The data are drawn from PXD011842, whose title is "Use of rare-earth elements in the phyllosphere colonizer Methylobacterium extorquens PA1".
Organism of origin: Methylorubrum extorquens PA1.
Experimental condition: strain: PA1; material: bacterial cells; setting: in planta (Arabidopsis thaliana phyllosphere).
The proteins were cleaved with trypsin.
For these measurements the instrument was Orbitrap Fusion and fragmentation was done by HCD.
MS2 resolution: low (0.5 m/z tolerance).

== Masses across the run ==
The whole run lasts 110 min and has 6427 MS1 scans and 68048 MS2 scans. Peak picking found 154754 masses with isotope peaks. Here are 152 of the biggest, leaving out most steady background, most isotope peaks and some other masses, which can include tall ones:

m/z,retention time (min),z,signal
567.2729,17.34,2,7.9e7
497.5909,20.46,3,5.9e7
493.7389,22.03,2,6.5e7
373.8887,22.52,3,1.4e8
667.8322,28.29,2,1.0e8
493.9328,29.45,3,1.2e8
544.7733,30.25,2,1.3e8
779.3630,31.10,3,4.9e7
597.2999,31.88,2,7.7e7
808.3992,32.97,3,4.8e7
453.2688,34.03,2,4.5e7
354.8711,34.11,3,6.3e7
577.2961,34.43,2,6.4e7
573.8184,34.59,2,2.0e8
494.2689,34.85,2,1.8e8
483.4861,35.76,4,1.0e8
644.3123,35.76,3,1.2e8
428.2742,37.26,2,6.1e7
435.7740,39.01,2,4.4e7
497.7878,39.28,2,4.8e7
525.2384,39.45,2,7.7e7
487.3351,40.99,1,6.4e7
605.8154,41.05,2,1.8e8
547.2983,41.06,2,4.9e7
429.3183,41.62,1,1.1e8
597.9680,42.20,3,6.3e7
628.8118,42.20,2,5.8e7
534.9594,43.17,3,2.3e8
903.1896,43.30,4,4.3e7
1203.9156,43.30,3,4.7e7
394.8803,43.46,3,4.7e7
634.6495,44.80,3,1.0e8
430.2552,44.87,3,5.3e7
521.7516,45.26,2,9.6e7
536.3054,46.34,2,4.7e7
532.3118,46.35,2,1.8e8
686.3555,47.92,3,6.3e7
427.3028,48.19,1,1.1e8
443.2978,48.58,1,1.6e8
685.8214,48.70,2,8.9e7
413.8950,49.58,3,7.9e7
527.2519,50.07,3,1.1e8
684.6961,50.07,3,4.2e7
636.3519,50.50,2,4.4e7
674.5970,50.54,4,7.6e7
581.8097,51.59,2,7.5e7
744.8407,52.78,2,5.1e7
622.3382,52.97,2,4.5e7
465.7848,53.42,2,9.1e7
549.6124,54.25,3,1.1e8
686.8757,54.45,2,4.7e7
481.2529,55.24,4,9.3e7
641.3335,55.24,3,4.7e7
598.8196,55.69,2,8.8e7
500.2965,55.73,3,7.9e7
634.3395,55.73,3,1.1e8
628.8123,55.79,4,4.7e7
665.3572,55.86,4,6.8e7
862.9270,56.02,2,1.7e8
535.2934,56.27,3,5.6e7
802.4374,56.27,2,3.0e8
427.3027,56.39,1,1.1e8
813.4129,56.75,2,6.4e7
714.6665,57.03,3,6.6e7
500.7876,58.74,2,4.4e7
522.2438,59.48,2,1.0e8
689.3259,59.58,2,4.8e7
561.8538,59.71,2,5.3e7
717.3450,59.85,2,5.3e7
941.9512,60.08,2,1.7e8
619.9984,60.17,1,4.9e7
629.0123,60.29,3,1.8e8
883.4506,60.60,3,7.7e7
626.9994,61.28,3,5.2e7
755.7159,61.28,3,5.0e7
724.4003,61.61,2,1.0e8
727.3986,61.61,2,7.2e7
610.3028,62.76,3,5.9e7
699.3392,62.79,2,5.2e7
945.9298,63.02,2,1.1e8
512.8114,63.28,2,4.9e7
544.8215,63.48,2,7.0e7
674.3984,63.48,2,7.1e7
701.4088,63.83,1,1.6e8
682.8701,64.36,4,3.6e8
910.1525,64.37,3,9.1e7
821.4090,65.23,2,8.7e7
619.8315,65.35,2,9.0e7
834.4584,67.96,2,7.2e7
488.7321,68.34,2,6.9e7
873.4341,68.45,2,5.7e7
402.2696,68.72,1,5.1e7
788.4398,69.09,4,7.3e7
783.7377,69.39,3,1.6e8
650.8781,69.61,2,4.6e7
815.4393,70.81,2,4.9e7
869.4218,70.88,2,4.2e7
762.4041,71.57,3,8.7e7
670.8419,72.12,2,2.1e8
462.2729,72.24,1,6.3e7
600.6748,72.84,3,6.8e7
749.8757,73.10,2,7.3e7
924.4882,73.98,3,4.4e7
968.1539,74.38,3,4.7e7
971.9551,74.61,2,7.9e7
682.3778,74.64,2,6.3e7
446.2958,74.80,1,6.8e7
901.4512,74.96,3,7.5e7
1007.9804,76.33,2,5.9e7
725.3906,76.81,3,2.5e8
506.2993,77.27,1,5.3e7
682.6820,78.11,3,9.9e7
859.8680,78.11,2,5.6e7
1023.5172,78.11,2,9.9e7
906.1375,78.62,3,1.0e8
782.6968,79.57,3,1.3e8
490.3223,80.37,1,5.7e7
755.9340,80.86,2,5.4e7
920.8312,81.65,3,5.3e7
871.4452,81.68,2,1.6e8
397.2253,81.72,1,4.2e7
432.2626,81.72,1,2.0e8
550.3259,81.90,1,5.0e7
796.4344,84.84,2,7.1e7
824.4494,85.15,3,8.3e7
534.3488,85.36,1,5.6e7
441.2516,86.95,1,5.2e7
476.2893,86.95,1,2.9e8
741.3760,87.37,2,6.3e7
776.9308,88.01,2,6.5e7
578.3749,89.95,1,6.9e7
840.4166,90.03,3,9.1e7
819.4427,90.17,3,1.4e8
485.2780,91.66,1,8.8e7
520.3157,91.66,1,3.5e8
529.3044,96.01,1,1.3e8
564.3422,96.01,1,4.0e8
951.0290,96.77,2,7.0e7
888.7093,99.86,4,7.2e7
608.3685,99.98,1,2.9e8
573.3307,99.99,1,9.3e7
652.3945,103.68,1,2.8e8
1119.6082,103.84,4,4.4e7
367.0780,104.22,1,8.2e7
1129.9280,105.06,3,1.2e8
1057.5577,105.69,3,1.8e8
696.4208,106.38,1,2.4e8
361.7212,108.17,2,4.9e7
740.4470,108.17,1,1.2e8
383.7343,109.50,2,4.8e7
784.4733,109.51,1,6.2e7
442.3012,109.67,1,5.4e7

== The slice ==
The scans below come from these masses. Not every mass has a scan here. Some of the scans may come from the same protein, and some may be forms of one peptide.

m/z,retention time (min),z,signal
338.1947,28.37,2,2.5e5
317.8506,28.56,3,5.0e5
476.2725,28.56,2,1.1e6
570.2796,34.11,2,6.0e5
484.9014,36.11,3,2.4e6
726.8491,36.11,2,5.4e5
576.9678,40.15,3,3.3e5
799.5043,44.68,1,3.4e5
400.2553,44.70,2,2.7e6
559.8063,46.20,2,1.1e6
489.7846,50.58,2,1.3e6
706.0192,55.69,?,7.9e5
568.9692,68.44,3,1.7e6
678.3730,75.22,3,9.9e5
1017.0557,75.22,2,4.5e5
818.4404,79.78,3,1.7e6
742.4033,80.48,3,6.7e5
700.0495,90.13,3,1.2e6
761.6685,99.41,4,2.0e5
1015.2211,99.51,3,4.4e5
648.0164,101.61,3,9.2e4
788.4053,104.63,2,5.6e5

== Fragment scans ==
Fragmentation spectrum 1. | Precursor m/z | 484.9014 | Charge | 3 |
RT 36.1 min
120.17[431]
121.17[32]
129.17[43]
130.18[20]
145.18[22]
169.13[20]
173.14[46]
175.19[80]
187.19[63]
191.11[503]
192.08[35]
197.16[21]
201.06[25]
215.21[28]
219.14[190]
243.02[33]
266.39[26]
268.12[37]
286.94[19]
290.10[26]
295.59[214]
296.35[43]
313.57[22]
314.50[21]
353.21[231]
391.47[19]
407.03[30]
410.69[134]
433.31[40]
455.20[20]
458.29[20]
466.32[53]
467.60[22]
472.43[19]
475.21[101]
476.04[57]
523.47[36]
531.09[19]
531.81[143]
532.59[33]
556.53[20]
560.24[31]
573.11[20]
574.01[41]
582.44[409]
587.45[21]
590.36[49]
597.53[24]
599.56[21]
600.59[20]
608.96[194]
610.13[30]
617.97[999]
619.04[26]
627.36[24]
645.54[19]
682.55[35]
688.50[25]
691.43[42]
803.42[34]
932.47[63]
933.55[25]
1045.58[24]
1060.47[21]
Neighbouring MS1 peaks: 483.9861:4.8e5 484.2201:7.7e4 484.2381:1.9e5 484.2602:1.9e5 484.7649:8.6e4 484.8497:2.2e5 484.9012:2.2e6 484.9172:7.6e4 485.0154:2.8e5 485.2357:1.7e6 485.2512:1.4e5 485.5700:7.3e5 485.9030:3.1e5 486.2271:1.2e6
Assigned peaks: 175.19 -> y1 +R, 590.36 -> y4 +QMR, 295.59 -> y4^2, 353.21 -> y5^2 +D, 410.69 -> y6^2 +D, 475.21 -> y7^2 +E, 531.81 -> y8^2 +I, 582.44 -> y9^2 +T, 617.97 -> y10^2 +A, 691.43 -> y11^2 +F, 219.14 -> b2 +AF, 290.10 -> b3 +A, 608.96 -> y10-18^2, 191.11 -> a2, 120.17 -> immonium F
Putative peptide: AFATIEDDQMRR - almost certain, 99%
Protein: Transcriptional regulator (BK022_06185, A0A1S1P7Y4, Methylorubrum extorquens)

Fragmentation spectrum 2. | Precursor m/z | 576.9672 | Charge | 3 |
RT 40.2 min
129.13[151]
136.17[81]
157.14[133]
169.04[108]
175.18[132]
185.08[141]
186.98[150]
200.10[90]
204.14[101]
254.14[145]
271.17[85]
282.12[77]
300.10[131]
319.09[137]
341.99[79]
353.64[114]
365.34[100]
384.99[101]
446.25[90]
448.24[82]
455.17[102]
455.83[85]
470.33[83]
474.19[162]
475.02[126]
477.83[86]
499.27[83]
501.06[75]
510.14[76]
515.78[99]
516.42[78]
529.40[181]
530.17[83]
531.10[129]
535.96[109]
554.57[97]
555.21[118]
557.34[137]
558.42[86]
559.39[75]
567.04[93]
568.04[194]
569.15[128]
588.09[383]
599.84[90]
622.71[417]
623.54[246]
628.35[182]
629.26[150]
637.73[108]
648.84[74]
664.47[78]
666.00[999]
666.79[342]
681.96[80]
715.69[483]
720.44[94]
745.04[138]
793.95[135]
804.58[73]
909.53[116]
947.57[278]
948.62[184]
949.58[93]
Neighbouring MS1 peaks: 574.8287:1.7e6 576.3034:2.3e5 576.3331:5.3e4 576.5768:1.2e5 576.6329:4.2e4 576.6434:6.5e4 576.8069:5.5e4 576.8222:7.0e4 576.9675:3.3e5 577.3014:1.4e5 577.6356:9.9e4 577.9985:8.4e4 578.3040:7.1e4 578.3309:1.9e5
Assigned peaks: 175.18 -> y1 +R, 448.24 -> y4 +SAD, 947.57 -> y9, 474.19 -> y9^2, 531.10 -> y10^2 +I, 588.09 -> y11^2 +N, 637.73 -> y12^2 +V, 666.00 -> y13^2 +G, 715.69 -> y14^2 +V, 186.98 -> b2 +EG, 300.10 -> b3 +I, 555.21 -> b6 +VGV, 455.83 -> b10^2, 720.44 -> b15^2, 157.14 -> y1-18, 169.04 -> b2-18, 282.12 -> b3-18, 948.62 -> y9 M+1
Putative peptide: EGIVGVNIGANKESADR - almost certain, 99%
Protein: Dihydroorotate dehydrogenase (quinone) (pyrD, B7KZJ5, Methylorubrum extorquens)

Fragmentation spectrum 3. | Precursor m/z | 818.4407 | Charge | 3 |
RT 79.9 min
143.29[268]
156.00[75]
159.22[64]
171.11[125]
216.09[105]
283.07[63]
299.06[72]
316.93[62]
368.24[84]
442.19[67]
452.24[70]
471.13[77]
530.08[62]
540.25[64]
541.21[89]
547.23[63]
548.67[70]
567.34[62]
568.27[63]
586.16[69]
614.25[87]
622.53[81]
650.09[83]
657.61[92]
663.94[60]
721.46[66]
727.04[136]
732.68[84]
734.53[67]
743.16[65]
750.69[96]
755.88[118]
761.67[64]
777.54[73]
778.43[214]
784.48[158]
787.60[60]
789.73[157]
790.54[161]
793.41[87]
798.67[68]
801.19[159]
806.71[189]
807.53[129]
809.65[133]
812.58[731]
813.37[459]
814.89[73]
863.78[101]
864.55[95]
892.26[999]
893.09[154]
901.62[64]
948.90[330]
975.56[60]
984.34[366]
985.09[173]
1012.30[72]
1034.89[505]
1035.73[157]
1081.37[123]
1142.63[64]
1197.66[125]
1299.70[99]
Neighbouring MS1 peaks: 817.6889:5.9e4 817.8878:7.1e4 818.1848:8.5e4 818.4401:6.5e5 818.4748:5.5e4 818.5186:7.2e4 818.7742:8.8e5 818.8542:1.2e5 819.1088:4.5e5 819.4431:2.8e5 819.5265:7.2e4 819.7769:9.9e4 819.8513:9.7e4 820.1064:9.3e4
Assigned peaks: 567.34 -> y4, 1197.66 -> y9, 650.09 -> y10^2 +T, 863.78 -> y15^2, 892.26 -> y16^2 +G, 948.90 -> y17^2 +L, 984.34 -> y18^2 +A, 1034.89 -> y19^2 +T, 171.11 -> b2 +GL, 368.24 -> b4-18, 540.25 -> b6-18, 541.21 -> b6-17, 812.58 -> parent-18^3
Putative peptide: GLSQTALGTAVGVTFQQVQKYEK - almost certain, 99%
Protein: Transcriptional regulator (BK022_06185, A0A1S1P7Y4, Methylorubrum extorquens)

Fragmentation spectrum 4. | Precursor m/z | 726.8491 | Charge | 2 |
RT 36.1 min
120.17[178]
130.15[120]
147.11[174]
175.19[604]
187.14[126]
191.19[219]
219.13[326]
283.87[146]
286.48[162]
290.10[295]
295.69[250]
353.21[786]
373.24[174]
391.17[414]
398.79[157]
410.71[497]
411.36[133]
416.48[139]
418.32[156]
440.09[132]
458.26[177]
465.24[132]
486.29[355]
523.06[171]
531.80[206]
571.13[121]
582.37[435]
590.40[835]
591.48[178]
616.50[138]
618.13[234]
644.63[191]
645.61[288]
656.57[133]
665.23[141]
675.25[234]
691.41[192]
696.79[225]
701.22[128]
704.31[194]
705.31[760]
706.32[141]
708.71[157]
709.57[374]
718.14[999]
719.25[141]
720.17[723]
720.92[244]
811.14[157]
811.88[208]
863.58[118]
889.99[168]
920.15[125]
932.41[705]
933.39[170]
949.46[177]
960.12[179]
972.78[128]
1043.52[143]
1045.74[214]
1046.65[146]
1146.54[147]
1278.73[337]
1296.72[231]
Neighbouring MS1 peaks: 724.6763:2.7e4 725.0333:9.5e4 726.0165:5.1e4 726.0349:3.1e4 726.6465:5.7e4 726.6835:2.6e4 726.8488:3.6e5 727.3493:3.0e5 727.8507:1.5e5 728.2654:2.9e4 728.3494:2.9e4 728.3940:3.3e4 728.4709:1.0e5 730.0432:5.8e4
Same neutral mass as scan 1, in a different charge state and at about the same time. Shared peaks include scan 1's b3, y1, y4, y6^2, y8^2, y9^2, y10^2 and y11^2.
Assigned peaks: 175.19 -> y1 +R, 590.40 -> y4 +QMR, 705.31 -> y5 +D, 410.71 -> y6^2 +D, 949.46 -> y7 +E, 531.80 -> y8^2 +I, 582.37 -> y9^2 +T, 618.13 -> y10^2 +A, 691.41 -> y11^2 +F, 219.13 -> b2 +AF, 290.10 -> b3 +A, 391.17 -> b4 +T, 863.58 -> b8, 1278.73 -> b11 +QMR, 1146.54 -> y9-17, 373.24 -> b4-18, 486.29 -> b5-18, 191.19 -> a2, 718.14 -> parent-18^2, 120.17 -> immonium F, 591.48 -> y4 M+1, 706.32 -> y5 M+1
Putative peptide: AFATIEDDQMRR - almost certain, 99%
Protein: Transcriptional regulator (BK022_06185, A0A1S1P7Y4, Methylorubrum extorquens)

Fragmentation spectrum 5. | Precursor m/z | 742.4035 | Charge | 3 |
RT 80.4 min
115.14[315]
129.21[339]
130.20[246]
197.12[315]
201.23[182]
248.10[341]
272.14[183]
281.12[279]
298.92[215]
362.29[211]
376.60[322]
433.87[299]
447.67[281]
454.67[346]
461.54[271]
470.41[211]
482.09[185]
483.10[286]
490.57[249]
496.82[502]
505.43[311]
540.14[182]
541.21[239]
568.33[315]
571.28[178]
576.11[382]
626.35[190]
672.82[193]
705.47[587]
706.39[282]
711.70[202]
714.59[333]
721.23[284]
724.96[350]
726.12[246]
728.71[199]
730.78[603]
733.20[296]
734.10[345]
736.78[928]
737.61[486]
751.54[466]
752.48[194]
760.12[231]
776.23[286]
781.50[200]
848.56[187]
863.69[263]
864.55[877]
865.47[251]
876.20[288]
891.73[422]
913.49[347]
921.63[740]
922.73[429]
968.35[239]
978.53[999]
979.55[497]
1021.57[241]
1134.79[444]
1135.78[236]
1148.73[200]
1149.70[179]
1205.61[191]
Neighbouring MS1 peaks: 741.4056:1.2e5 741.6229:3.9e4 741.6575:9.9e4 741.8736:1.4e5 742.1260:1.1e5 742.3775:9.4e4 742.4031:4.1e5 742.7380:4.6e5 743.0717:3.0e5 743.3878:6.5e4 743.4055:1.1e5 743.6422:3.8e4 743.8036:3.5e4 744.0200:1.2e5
Assigned peaks: 248.10 -> y2 +TK, 505.43 -> y4 +AW, 705.47 -> y6 +EA, 978.53 -> y9 +DSA, 1148.73 -> y11 +GI, 1205.61 -> y12 +G, 272.14 -> b3 +VGD, 751.54 -> b7, 376.60 -> b7^2, 864.55 -> b8 +I, 921.63 -> b9 +G, 461.54 -> b9^2, 1134.79 -> b12 +VGG, 568.33 -> b12^2, 129.21 -> a2 or y1-18, 736.78 -> parent-18^3, 706.39 -> y6 M+1, 752.48 -> b7 M+1, 865.47 -> b8 M+1, 922.73 -> b9 M+1, 979.55 -> y9 M+1, 1135.78 -> b12 M+1, 1149.70 -> y11 M+1
Putative peptide: VGDRIPLIGVGGIDSAEAAWTK - almost certain, 99%
Protein: a variant or close relative of Dihydroorotate dehydrogenase (quinone) (pyrD, B7KZJ5, Methylorubrum extorquens)

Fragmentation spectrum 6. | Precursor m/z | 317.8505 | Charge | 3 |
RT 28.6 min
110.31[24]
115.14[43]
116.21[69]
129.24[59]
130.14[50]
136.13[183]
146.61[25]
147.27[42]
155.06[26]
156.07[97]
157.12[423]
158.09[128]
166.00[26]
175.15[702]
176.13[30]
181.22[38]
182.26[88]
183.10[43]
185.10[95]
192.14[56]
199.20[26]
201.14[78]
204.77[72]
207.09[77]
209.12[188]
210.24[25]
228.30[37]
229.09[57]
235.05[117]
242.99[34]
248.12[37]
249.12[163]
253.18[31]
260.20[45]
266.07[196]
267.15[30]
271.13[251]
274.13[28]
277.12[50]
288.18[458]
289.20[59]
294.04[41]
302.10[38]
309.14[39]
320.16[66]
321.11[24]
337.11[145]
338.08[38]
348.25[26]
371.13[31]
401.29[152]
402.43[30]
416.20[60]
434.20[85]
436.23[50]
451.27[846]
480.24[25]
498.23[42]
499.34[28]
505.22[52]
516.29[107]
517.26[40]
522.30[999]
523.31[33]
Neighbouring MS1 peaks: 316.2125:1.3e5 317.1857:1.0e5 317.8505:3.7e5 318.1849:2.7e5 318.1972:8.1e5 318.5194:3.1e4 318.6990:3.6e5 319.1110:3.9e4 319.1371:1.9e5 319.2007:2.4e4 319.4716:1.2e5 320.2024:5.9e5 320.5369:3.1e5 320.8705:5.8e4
Assigned peaks: 175.15 -> y1 +R, 288.18 -> y2 +L, 401.29 -> y3 +L, 516.29 -> y4 +D, 209.12 -> b2 +AH, 266.07 -> b3 +G, 337.11 -> b4 +A, 436.23 -> b5 +V, 157.12 -> y1-18, 271.13 -> y2-17, 248.12 -> b3-18, 402.43 -> y3 M+1, 517.26 -> y4 M+1
Putative peptide: AHGAVDLLR - almost certain, 99%
Protein: Transcriptional regulator (BK022_06185, A0A1S1P7Y4, Methylorubrum extorquens)

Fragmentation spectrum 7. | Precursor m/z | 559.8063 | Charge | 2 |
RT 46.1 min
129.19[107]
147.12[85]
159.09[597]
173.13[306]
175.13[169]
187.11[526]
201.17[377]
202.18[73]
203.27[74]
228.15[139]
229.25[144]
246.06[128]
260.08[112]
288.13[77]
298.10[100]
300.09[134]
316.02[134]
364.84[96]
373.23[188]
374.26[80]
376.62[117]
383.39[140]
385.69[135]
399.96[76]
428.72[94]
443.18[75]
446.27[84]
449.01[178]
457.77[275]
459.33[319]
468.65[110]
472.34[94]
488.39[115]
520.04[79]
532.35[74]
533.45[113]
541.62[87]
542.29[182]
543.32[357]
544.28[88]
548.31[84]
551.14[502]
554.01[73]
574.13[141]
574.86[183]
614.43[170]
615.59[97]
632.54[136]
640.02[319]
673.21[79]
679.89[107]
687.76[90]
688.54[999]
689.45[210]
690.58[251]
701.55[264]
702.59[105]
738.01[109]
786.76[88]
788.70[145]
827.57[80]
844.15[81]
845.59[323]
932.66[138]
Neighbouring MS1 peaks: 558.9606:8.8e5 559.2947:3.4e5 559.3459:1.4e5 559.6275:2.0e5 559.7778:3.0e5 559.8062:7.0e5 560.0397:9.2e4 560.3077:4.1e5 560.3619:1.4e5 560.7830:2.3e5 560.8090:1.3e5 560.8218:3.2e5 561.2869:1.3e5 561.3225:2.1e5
Assigned peaks: 147.12 -> y1 +K, 260.08 -> y2 +L, 373.23 -> y3 +L, 472.34 -> y4 +V, 543.32 -> y5 +A, 614.43 -> y6 +A, 701.55 -> y7 +S, 788.70 -> y8 +S, 845.59 -> y9 +G, 932.66 -> y10 +S, 187.11 -> b2 +DA, 129.19 -> y1-18, 827.57 -> y9-18, 399.96 -> b5-18, 159.09 -> a2, 246.06 -> a3, 551.14 -> parent-18^2, 544.28 -> y5 M+1, 702.59 -> y7 M+1
Putative peptide: DASGSSAAVLLK - almost certain, 99%
Protein: Dihydroorotate dehydrogenase (quinone) (pyrD, B7KZJ5, Methylorubrum extorquens)

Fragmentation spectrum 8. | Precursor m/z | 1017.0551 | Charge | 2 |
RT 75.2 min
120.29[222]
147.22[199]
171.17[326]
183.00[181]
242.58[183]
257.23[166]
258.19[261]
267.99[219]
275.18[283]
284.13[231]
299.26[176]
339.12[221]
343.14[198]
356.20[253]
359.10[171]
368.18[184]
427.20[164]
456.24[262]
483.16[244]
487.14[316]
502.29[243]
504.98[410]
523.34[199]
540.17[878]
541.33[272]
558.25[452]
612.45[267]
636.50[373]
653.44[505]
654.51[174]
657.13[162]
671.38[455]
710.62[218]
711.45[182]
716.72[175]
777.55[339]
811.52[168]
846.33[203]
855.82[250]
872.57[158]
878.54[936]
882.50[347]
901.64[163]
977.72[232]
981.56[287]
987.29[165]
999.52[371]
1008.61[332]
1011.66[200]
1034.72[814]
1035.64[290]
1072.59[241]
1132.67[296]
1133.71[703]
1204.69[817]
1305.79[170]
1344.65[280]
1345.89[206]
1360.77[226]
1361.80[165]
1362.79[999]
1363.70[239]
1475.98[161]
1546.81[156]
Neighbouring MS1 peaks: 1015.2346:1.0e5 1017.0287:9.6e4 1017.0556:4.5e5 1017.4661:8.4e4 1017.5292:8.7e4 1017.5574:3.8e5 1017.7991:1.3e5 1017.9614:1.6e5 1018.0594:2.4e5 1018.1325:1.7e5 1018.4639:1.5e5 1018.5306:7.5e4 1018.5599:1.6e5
Relative to scan 3, this peptide measures about 420.20 Da lighter. Shared peaks include that scan's b2. Shifted by that mass: that scan's y4 to 147.22 (y1 here), y9 to 777.55 (y6 here).
Assigned peaks: 147.22 -> y1 +K, 275.18 -> y2 +Q, 502.29 -> y4 +QV, 777.55 -> y6 +FQ, 878.54 -> y7 +T, 977.72 -> y8 +V, 1034.72 -> y9 +G, 1133.71 -> y10 +V, 1204.69 -> y11 +A, 1305.79 -> y12 +T, 1362.79 -> y13 +G, 1475.98 -> y14 +L, 1546.81 -> y15 +A, 171.17 -> b2 +GL, 258.19 -> b3 +S, 487.14 -> b5 +QT, 558.25 -> b6 +A, 671.38 -> b7 +L, 999.52 -> b11, 257.23 -> y2-18, 356.20 -> y3-18, 612.45 -> y5-18, 368.18 -> b4-18, 811.52 -> b9-18, 882.50 -> b10-18, 981.56 -> b11-18, 653.44 -> b7-18 or y12^2, 1035.64 -> y9 M+1, 1363.70 -> y13 M+1
Putative peptide: GLSQTALGTAVGVTFQQVQK - almost certain, 99%
Protein: Transcriptional regulator (BK022_06185, A0A1S1P7Y4, Methylorubrum extorquens)

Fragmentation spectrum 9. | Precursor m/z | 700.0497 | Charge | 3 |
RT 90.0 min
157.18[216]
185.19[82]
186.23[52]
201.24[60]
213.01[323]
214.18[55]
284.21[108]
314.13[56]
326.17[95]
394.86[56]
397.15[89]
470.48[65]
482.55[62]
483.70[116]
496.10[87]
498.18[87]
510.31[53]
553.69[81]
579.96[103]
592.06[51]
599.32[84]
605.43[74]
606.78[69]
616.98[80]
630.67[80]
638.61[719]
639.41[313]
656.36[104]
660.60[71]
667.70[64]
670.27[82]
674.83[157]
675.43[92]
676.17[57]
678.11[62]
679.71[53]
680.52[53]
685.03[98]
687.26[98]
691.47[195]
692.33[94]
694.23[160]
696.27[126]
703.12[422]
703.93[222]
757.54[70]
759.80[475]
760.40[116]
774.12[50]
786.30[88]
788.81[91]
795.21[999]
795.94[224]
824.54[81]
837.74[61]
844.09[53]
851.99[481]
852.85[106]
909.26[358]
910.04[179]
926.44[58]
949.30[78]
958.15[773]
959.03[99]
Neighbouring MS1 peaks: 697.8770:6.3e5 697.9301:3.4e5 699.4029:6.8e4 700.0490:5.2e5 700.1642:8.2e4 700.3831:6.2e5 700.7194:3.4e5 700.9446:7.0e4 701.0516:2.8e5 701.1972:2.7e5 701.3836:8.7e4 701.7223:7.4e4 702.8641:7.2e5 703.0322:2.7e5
Assigned peaks: 687.26 -> y6, 394.86 -> y7^2 +T, 553.69 -> y10^2 +DAM, 638.61 -> y12^2 +GL, 703.12 -> y13^2 +E, 759.80 -> y14^2 +L, 795.21 -> y15^2 +A, 909.26 -> y17^2 +DI, 185.19 -> b2 +IA, 397.15 -> b4 +PD, 510.31 -> b5 +I, 314.13 -> y2-17, 599.32 -> y5-17, 157.18 -> a2 or y1-18
Putative peptide: IAPDIALEGLDAMTATALRR - almost certain, 99%
Protein: Dihydroorotate dehydrogenase (quinone) (pyrD, B7KZJ5, Methylorubrum extorquens)

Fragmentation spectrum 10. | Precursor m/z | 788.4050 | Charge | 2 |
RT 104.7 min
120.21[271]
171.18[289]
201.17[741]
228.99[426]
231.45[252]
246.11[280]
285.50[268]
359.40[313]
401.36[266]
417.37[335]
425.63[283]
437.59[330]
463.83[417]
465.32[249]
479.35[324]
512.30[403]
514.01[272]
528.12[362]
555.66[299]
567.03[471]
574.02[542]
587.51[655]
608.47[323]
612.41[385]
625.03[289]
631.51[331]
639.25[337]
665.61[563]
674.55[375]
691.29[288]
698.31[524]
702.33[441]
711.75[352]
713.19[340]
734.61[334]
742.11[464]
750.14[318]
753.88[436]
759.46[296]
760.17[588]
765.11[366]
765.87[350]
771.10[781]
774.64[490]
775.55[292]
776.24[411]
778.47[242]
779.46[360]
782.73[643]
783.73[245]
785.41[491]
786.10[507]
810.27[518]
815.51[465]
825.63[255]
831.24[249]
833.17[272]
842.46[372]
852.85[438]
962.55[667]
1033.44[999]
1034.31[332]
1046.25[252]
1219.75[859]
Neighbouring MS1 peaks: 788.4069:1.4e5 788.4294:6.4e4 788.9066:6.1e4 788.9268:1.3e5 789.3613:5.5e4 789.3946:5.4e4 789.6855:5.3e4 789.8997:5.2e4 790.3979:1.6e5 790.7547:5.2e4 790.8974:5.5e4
Assigned peaks: 246.11 -> y2 +AR, 359.40 -> y3 +L, 587.51 -> y5 +DL, 702.33 -> y6 +D, 815.51 -> y7 +L, 962.55 -> y8 +F, 1033.44 -> y9 +A, 1219.75 -> y11 +GE, 674.55 -> y12^2 +Q, 228.99 -> b2 +DL, 201.17 -> a2, 779.46 -> parent-18^2, 120.21 -> immonium F, 1034.31 -> y9 M+1
Putative peptide: DLQGEAFLDDLLAR - almost certain, 99%
Protein: Dihydroorotate dehydrogenase (quinone) (pyrD, B7KZJ5, Methylorubrum extorquens)

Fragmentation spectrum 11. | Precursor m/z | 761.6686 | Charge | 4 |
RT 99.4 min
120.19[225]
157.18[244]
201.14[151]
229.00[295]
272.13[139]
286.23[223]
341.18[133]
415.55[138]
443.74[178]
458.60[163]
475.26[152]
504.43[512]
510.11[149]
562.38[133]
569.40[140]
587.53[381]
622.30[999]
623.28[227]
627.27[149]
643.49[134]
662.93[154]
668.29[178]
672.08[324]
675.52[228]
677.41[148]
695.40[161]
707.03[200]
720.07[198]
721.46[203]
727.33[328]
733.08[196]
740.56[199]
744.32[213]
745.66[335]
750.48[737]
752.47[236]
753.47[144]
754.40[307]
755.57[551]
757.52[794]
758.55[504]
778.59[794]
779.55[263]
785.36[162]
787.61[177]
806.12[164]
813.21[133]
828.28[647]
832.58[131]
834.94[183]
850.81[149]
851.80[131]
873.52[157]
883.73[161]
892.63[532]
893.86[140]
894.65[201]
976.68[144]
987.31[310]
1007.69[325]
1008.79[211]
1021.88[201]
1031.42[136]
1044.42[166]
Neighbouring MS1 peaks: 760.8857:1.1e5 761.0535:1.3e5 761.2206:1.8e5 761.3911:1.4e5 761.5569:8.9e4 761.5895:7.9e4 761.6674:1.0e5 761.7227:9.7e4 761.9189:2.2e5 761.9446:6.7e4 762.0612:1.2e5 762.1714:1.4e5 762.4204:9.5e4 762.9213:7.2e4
Assigned peaks: 272.13 -> y2 +PR, 672.08 -> y12^2, 721.46 -> y13^2 +V, 778.59 -> y15^2 +GG, 828.28 -> y16^2 +V, 892.63 -> y17^2 +E, 1044.42 -> y20^2 +GFV, 286.23 -> b3 +VAD, 157.18 -> y1-18, 757.52 -> parent-18^4, 120.19 -> immonium F
Putative peptide: VADALLGLGFGFVEVGGVVPQPQPGNPRPR - highly likely, 90%
Protein: Dihydroorotate dehydrogenase (quinone) (pyrD, B7KZJ5, Methylorubrum extorquens)

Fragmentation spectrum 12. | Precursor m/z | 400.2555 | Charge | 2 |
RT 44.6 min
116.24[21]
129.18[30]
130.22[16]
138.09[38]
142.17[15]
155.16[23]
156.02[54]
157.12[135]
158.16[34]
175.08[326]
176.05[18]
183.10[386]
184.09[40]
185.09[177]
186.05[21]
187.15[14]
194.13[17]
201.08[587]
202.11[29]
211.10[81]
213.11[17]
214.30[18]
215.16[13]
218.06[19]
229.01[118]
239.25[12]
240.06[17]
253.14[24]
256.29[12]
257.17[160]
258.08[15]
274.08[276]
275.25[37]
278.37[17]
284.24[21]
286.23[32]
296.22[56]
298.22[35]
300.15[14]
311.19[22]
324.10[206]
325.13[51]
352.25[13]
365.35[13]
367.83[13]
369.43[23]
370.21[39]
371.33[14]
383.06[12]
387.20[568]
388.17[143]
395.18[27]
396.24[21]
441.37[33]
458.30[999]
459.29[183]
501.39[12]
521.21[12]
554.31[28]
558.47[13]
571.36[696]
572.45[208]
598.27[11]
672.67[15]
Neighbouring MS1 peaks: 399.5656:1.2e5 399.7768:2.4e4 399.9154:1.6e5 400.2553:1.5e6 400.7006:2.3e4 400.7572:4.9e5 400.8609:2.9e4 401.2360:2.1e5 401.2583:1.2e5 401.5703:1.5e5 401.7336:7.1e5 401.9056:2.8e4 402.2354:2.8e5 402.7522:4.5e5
Assigned peaks: 175.08 -> y1 +R, 274.08 -> y2 +V, 387.20 -> y3 +I, 458.30 -> y4 +A, 571.36 -> y5 +L, 286.23 -> y5^2, 229.01 -> b2 +EV, 157.12 -> y1-18, 257.17 -> y2-17, 370.21 -> y3-17, 554.31 -> y5-17, 211.10 -> b2-18, 324.10 -> b3-18, 395.18 -> b4-18, 201.08 -> a2, 371.33 -> y3-17 M+1, 388.17 -> y3 M+1, 459.29 -> y4 M+1, 572.45 -> y5 M+1
Putative peptide: EVLAIVR - highly likely, 95%
Protein: Transcriptional regulator (BK022_06185, A0A1S1P7Y4, Methylorubrum extorquens)

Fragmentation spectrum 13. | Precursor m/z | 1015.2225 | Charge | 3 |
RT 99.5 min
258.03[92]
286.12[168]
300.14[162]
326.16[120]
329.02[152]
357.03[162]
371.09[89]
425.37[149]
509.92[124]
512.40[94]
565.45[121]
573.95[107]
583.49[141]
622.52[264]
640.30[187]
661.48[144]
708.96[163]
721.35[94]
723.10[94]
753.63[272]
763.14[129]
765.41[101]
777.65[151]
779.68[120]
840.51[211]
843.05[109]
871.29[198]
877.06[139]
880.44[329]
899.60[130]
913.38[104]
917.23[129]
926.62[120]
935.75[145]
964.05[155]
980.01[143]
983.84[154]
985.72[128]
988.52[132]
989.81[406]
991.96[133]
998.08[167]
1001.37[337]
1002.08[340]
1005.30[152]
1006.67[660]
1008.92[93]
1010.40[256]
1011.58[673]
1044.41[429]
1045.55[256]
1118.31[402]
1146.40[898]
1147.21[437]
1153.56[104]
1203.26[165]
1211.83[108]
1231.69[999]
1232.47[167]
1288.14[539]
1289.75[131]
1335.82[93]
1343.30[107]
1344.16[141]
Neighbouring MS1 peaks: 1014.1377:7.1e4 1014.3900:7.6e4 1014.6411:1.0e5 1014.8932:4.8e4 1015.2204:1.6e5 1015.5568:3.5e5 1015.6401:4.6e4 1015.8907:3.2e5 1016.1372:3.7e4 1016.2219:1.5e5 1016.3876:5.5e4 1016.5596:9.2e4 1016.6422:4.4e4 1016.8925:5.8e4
The same neutral mass as scan 11, at another charge and at about the same time. Recurring here: scan 11's b3, y13^2 and y20^2.
Assigned peaks: 509.92 -> y9^2, 573.95 -> y10^2 +Q, 721.35 -> y13^2 +VVP, 1044.41 -> y20^2, 1288.14 -> y25^2, 1344.16 -> y26^2 +L, 286.12 -> b3 +VAD, 357.03 -> b4 +A, 640.30 -> b7 +LLG, 1006.67 -> y19-18^2, 258.03 -> a3, 1146.40 -> y10 or y22^2
Putative peptide: VADALLGLGFGFVEVGGVVPQPQPGNPRPR - highly likely, 90%
Protein: Dihydroorotate dehydrogenase (quinone) (pyrD, B7KZJ5, Methylorubrum extorquens)

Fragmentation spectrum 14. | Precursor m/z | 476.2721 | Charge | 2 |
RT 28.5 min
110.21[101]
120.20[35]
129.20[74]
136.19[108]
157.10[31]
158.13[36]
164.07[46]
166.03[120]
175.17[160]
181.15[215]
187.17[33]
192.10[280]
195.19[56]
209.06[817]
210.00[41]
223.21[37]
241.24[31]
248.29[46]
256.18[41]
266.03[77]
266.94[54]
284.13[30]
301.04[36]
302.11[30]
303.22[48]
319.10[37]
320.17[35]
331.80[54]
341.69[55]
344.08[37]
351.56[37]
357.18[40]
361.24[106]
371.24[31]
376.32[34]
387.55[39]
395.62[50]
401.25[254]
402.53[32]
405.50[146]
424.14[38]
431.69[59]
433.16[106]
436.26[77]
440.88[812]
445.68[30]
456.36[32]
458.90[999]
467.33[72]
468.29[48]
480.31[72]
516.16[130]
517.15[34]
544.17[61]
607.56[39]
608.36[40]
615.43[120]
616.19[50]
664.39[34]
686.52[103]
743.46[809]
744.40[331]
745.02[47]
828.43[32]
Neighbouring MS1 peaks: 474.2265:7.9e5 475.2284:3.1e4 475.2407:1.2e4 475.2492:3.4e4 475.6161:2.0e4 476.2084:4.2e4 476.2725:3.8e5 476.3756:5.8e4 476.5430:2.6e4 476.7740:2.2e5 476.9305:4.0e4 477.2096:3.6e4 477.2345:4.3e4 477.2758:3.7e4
The same neutral mass as scan 6, in a different charge state and at about the same time. The peaks in common include that scan's b2, b3, b5, y1, y3 and y4.
Assigned peaks: 175.17 -> y1 +R, 401.25 -> y3 +LL, 516.16 -> y4 +D, 615.43 -> y5 +V, 686.52 -> y6 +A, 743.46 -> y7 +G, 440.88 -> y8^2 +H, 209.06 -> b2 +AH, 266.03 -> b3 +G, 436.26 -> b5 +AV, 664.39 -> b7 +DL, 157.10 -> y1-18, 158.13 -> y1-17, 319.10 -> b4-18, 181.15 -> a2, 110.21 -> immonium H, 517.15 -> y4 M+1, 744.40 -> y7 M+1
Putative peptide: AHGAVDLLR - almost certain, 99%
Protein: Transcriptional regulator (BK022_06185, A0A1S1P7Y4, Methylorubrum extorquens)

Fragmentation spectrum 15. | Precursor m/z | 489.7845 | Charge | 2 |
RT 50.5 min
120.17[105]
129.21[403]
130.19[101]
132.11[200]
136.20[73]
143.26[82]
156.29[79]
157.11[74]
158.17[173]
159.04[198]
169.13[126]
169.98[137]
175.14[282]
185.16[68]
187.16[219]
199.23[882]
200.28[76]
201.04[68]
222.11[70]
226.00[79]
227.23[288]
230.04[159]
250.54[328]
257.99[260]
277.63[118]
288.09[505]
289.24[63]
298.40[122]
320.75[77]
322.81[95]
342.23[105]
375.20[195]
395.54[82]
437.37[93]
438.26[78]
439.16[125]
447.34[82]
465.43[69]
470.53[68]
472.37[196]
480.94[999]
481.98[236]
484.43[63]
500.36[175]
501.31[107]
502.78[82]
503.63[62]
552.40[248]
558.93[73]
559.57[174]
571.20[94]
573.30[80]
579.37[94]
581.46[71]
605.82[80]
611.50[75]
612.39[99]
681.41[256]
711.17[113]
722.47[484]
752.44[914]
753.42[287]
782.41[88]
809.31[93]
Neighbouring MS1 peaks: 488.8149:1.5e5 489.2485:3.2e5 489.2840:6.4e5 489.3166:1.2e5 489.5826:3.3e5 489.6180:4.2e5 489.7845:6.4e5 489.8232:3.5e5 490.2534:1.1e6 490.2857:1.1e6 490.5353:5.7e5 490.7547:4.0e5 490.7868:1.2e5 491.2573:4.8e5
Assigned peaks: 175.14 -> y1 +R, 288.09 -> y2 +L, 552.40 -> y4 +TY, 681.41 -> y5 +E, 752.44 -> y6 +A, 227.23 -> b2 +LL, 298.40 -> b3 +A, 158.17 -> y1-17, 199.23 -> a2, 500.36 -> a5, 480.94 -> parent-18^2, 136.20 -> immonium Y, 753.42 -> y6 M+1
Putative peptide: LLAETYLR - almost certain, 98%
Protein: Dihydroorotate dehydrogenase (quinone) (pyrD, B7KZJ5, Methylorubrum extorquens)

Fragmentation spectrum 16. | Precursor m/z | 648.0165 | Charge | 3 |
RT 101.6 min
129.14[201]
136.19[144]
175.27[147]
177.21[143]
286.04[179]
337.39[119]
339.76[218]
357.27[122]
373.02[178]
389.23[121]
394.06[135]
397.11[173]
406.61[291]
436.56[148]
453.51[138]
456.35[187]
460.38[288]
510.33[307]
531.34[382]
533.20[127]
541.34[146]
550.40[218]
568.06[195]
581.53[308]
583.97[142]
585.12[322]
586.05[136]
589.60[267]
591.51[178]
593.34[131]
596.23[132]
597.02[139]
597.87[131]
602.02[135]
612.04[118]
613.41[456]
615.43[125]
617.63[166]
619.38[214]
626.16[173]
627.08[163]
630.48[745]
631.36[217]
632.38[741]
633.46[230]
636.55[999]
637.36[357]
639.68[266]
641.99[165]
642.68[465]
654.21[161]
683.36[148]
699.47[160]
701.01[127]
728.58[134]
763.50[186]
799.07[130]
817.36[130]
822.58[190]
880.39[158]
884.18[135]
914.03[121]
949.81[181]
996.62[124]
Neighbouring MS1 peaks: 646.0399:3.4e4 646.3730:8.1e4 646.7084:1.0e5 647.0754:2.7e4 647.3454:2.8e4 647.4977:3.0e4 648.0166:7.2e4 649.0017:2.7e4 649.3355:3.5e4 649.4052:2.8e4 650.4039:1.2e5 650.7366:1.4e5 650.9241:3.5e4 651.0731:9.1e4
Relative to scan 9, the neutral mass is about 156.10 Da lighter. Shared peaks include that scan's b4 and b5. Shifted by that mass: scan 9's y6 to 531.34 (y5 here).
Assigned peaks: 175.27 -> y1 +R, 460.38 -> y4 +TAL, 531.34 -> y5 +A, 632.38 -> y6 +T, 763.50 -> y7 +M, 397.11 -> b4, 510.33 -> b5 +I, 880.39 -> b9, 615.43 -> y6-17, 581.53 -> b6 or b12-18^2, 633.46 -> y6 M+1
Putative peptide: IAPDIALEGLDAMTATALR - almost certain, 99%
Protein: Dihydroorotate dehydrogenase (quinone) (pyrD, B7KZJ5, Methylorubrum extorquens)

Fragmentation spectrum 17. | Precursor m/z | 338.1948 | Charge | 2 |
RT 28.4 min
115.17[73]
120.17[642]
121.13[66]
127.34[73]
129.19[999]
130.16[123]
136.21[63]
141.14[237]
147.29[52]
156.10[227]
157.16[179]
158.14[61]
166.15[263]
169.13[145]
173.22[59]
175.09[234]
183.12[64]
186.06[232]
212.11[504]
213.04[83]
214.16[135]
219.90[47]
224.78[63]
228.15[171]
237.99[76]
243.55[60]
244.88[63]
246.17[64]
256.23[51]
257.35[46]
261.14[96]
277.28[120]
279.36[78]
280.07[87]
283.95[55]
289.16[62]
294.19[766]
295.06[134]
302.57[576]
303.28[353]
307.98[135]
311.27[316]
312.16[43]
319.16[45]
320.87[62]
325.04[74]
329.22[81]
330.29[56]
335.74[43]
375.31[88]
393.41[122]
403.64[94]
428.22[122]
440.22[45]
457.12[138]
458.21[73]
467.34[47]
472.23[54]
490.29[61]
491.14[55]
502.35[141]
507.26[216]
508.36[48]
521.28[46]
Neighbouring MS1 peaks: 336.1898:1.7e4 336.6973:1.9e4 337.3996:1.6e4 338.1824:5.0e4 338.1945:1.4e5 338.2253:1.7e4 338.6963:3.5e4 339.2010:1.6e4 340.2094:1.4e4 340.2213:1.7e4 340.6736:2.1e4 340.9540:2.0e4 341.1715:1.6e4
Assigned peaks: nothing assigned
Putative peptide: no peptide assigned

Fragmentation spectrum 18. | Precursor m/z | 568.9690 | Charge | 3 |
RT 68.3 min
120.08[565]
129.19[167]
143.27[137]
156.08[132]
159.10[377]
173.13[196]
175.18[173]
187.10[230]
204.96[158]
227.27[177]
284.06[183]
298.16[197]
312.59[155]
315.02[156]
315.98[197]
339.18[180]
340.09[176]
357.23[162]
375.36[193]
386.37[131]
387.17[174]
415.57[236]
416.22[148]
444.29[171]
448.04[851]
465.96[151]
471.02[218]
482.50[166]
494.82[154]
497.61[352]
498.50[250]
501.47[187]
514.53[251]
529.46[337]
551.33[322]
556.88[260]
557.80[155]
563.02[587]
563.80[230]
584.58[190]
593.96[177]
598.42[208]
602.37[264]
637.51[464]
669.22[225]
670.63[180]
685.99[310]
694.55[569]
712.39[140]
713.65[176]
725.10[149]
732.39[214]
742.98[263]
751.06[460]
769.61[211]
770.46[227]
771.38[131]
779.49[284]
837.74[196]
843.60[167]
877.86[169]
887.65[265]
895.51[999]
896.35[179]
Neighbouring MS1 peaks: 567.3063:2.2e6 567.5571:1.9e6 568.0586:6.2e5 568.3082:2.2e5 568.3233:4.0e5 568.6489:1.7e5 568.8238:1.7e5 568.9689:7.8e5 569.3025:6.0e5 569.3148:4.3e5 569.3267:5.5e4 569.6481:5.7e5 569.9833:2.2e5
Assigned peaks: 416.22 -> y3 +RLK, 602.37 -> y5 +AD, 887.65 -> y8 +DAV, 444.29 -> y8^2, 529.46 -> y10^2 +GL, 593.96 -> y11^2 +E, 637.51 -> y12^2 +S, 694.55 -> y13^2 +N, 751.06 -> y14^2 +L, 779.49 -> y15^2 +G, 204.96 -> b2 +FG, 187.10 -> b2-18, 563.02 -> parent-18^3, 120.08 -> immonium F
Putative peptide: FGLNSEGLDAVADRLK - almost certain, 99%
Protein: Dihydroorotate dehydrogenase (quinone) (pyrD, B7KZJ5, Methylorubrum extorquens)

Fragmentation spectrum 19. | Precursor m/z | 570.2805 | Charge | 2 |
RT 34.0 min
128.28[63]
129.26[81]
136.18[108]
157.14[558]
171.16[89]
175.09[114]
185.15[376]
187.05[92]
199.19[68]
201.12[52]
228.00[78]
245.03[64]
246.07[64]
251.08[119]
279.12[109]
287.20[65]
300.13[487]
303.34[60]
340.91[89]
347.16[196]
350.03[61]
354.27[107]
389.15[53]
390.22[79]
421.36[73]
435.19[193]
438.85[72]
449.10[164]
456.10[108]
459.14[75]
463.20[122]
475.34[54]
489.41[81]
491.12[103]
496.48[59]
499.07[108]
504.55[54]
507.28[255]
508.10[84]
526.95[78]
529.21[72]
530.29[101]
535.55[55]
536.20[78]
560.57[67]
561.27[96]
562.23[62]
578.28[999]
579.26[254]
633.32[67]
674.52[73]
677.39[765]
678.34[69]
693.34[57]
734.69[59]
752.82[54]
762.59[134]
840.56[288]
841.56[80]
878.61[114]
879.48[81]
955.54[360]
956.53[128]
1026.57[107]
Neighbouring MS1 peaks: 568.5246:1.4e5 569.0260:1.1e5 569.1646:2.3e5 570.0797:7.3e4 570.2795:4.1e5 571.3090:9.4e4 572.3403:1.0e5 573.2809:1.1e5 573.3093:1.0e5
Assigned peaks: 175.09 -> y1 +R, 347.16 -> y3 +TA, 507.28 -> y4 +C(+57.02), 578.28 -> y5 +A, 677.39 -> y6 +V, 840.56 -> y7 +Y, 955.54 -> y8 +D, 1026.57 -> y9 +A, 185.15 -> b2 +LA, 300.13 -> b3 +D, 463.20 -> b4 +Y, 633.32 -> b6 +VA, 435.19 -> a4, 157.14 -> a2 or y1-18, 136.18 -> immonium Y, 508.10 -> y4 M+1, 579.26 -> y5 M+1, 678.34 -> y6 M+1, 841.56 -> y7 M+1, 956.53 -> y8 M+1
Putative peptide: LADYVAC(+57.02)TAR - almost certain, 99%
Protein: Dihydroorotate dehydrogenase (quinone) (pyrD, B7KZJ5, Methylorubrum extorquens)

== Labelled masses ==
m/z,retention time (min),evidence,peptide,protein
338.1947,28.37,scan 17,no label,-
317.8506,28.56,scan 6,AHGAVDLLR,Transcriptional regulator (A0A1S1P7Y4)
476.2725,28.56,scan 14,AHGAVDLLR,Transcriptional regulator (A0A1S1P7Y4)
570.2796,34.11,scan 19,LADYVAC(+57.02)TAR,pyrD
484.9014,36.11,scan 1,AFATIEDDQMRR,Transcriptional regulator (A0A1S1P7Y4)
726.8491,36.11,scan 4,AFATIEDDQMRR,Transcriptional regulator (A0A1S1P7Y4)
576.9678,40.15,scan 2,EGIVGVNIGANKESADR,pyrD
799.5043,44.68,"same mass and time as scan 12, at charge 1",EVLAIVR,Transcriptional regulator (A0A1S1P7Y4)
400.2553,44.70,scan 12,EVLAIVR,Transcriptional regulator (A0A1S1P7Y4)
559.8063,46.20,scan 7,DASGSSAAVLLK,pyrD
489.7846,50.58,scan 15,LLAETYLR,pyrD
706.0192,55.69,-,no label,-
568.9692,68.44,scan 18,FGLNSEGLDAVADRLK,pyrD
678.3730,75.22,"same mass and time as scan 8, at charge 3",GLSQTALGTAVGVTFQQVQK,Transcriptional regulator (A0A1S1P7Y4)
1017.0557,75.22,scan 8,GLSQTALGTAVGVTFQQVQK,Transcriptional regulator (A0A1S1P7Y4)
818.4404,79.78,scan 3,GLSQTALGTAVGVTFQQVQKYEK,Transcriptional regulator (A0A1S1P7Y4)
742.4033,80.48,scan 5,VGDRIPLIGVGGIDSAEAAWTK,a variant or close relative of pyrD
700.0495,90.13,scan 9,IAPDIALEGLDAMTATALRR,pyrD
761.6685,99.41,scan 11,VADALLGLGFGFVEVGGVVPQPQPGNPRPR,pyrD
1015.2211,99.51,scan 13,VADALLGLGFGFVEVGGVVPQPQPGNPRPR,pyrD
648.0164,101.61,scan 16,IAPDIALEGLDAMTATALR,pyrD
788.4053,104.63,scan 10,DLQGEAFLDDLLAR,pyrD

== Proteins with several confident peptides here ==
- Scans 1, 3, 4, 6, 8, 12 and 14: 5 peptides of Transcriptional regulator (BK022_06185, A0A1S1P7Y4, Methylorubrum extorquens). These scans cover residues 25-47 and 92-119 of its 142 residues.
- Scans 2, 5, 7, 9, 10, 11, 13, 15, 16, 18 and 19: 10 peptides of Dihydroorotate dehydrogenase (quinone) (pyrD, B7KZJ5, Methylorubrum extorquens) or of its close relatives.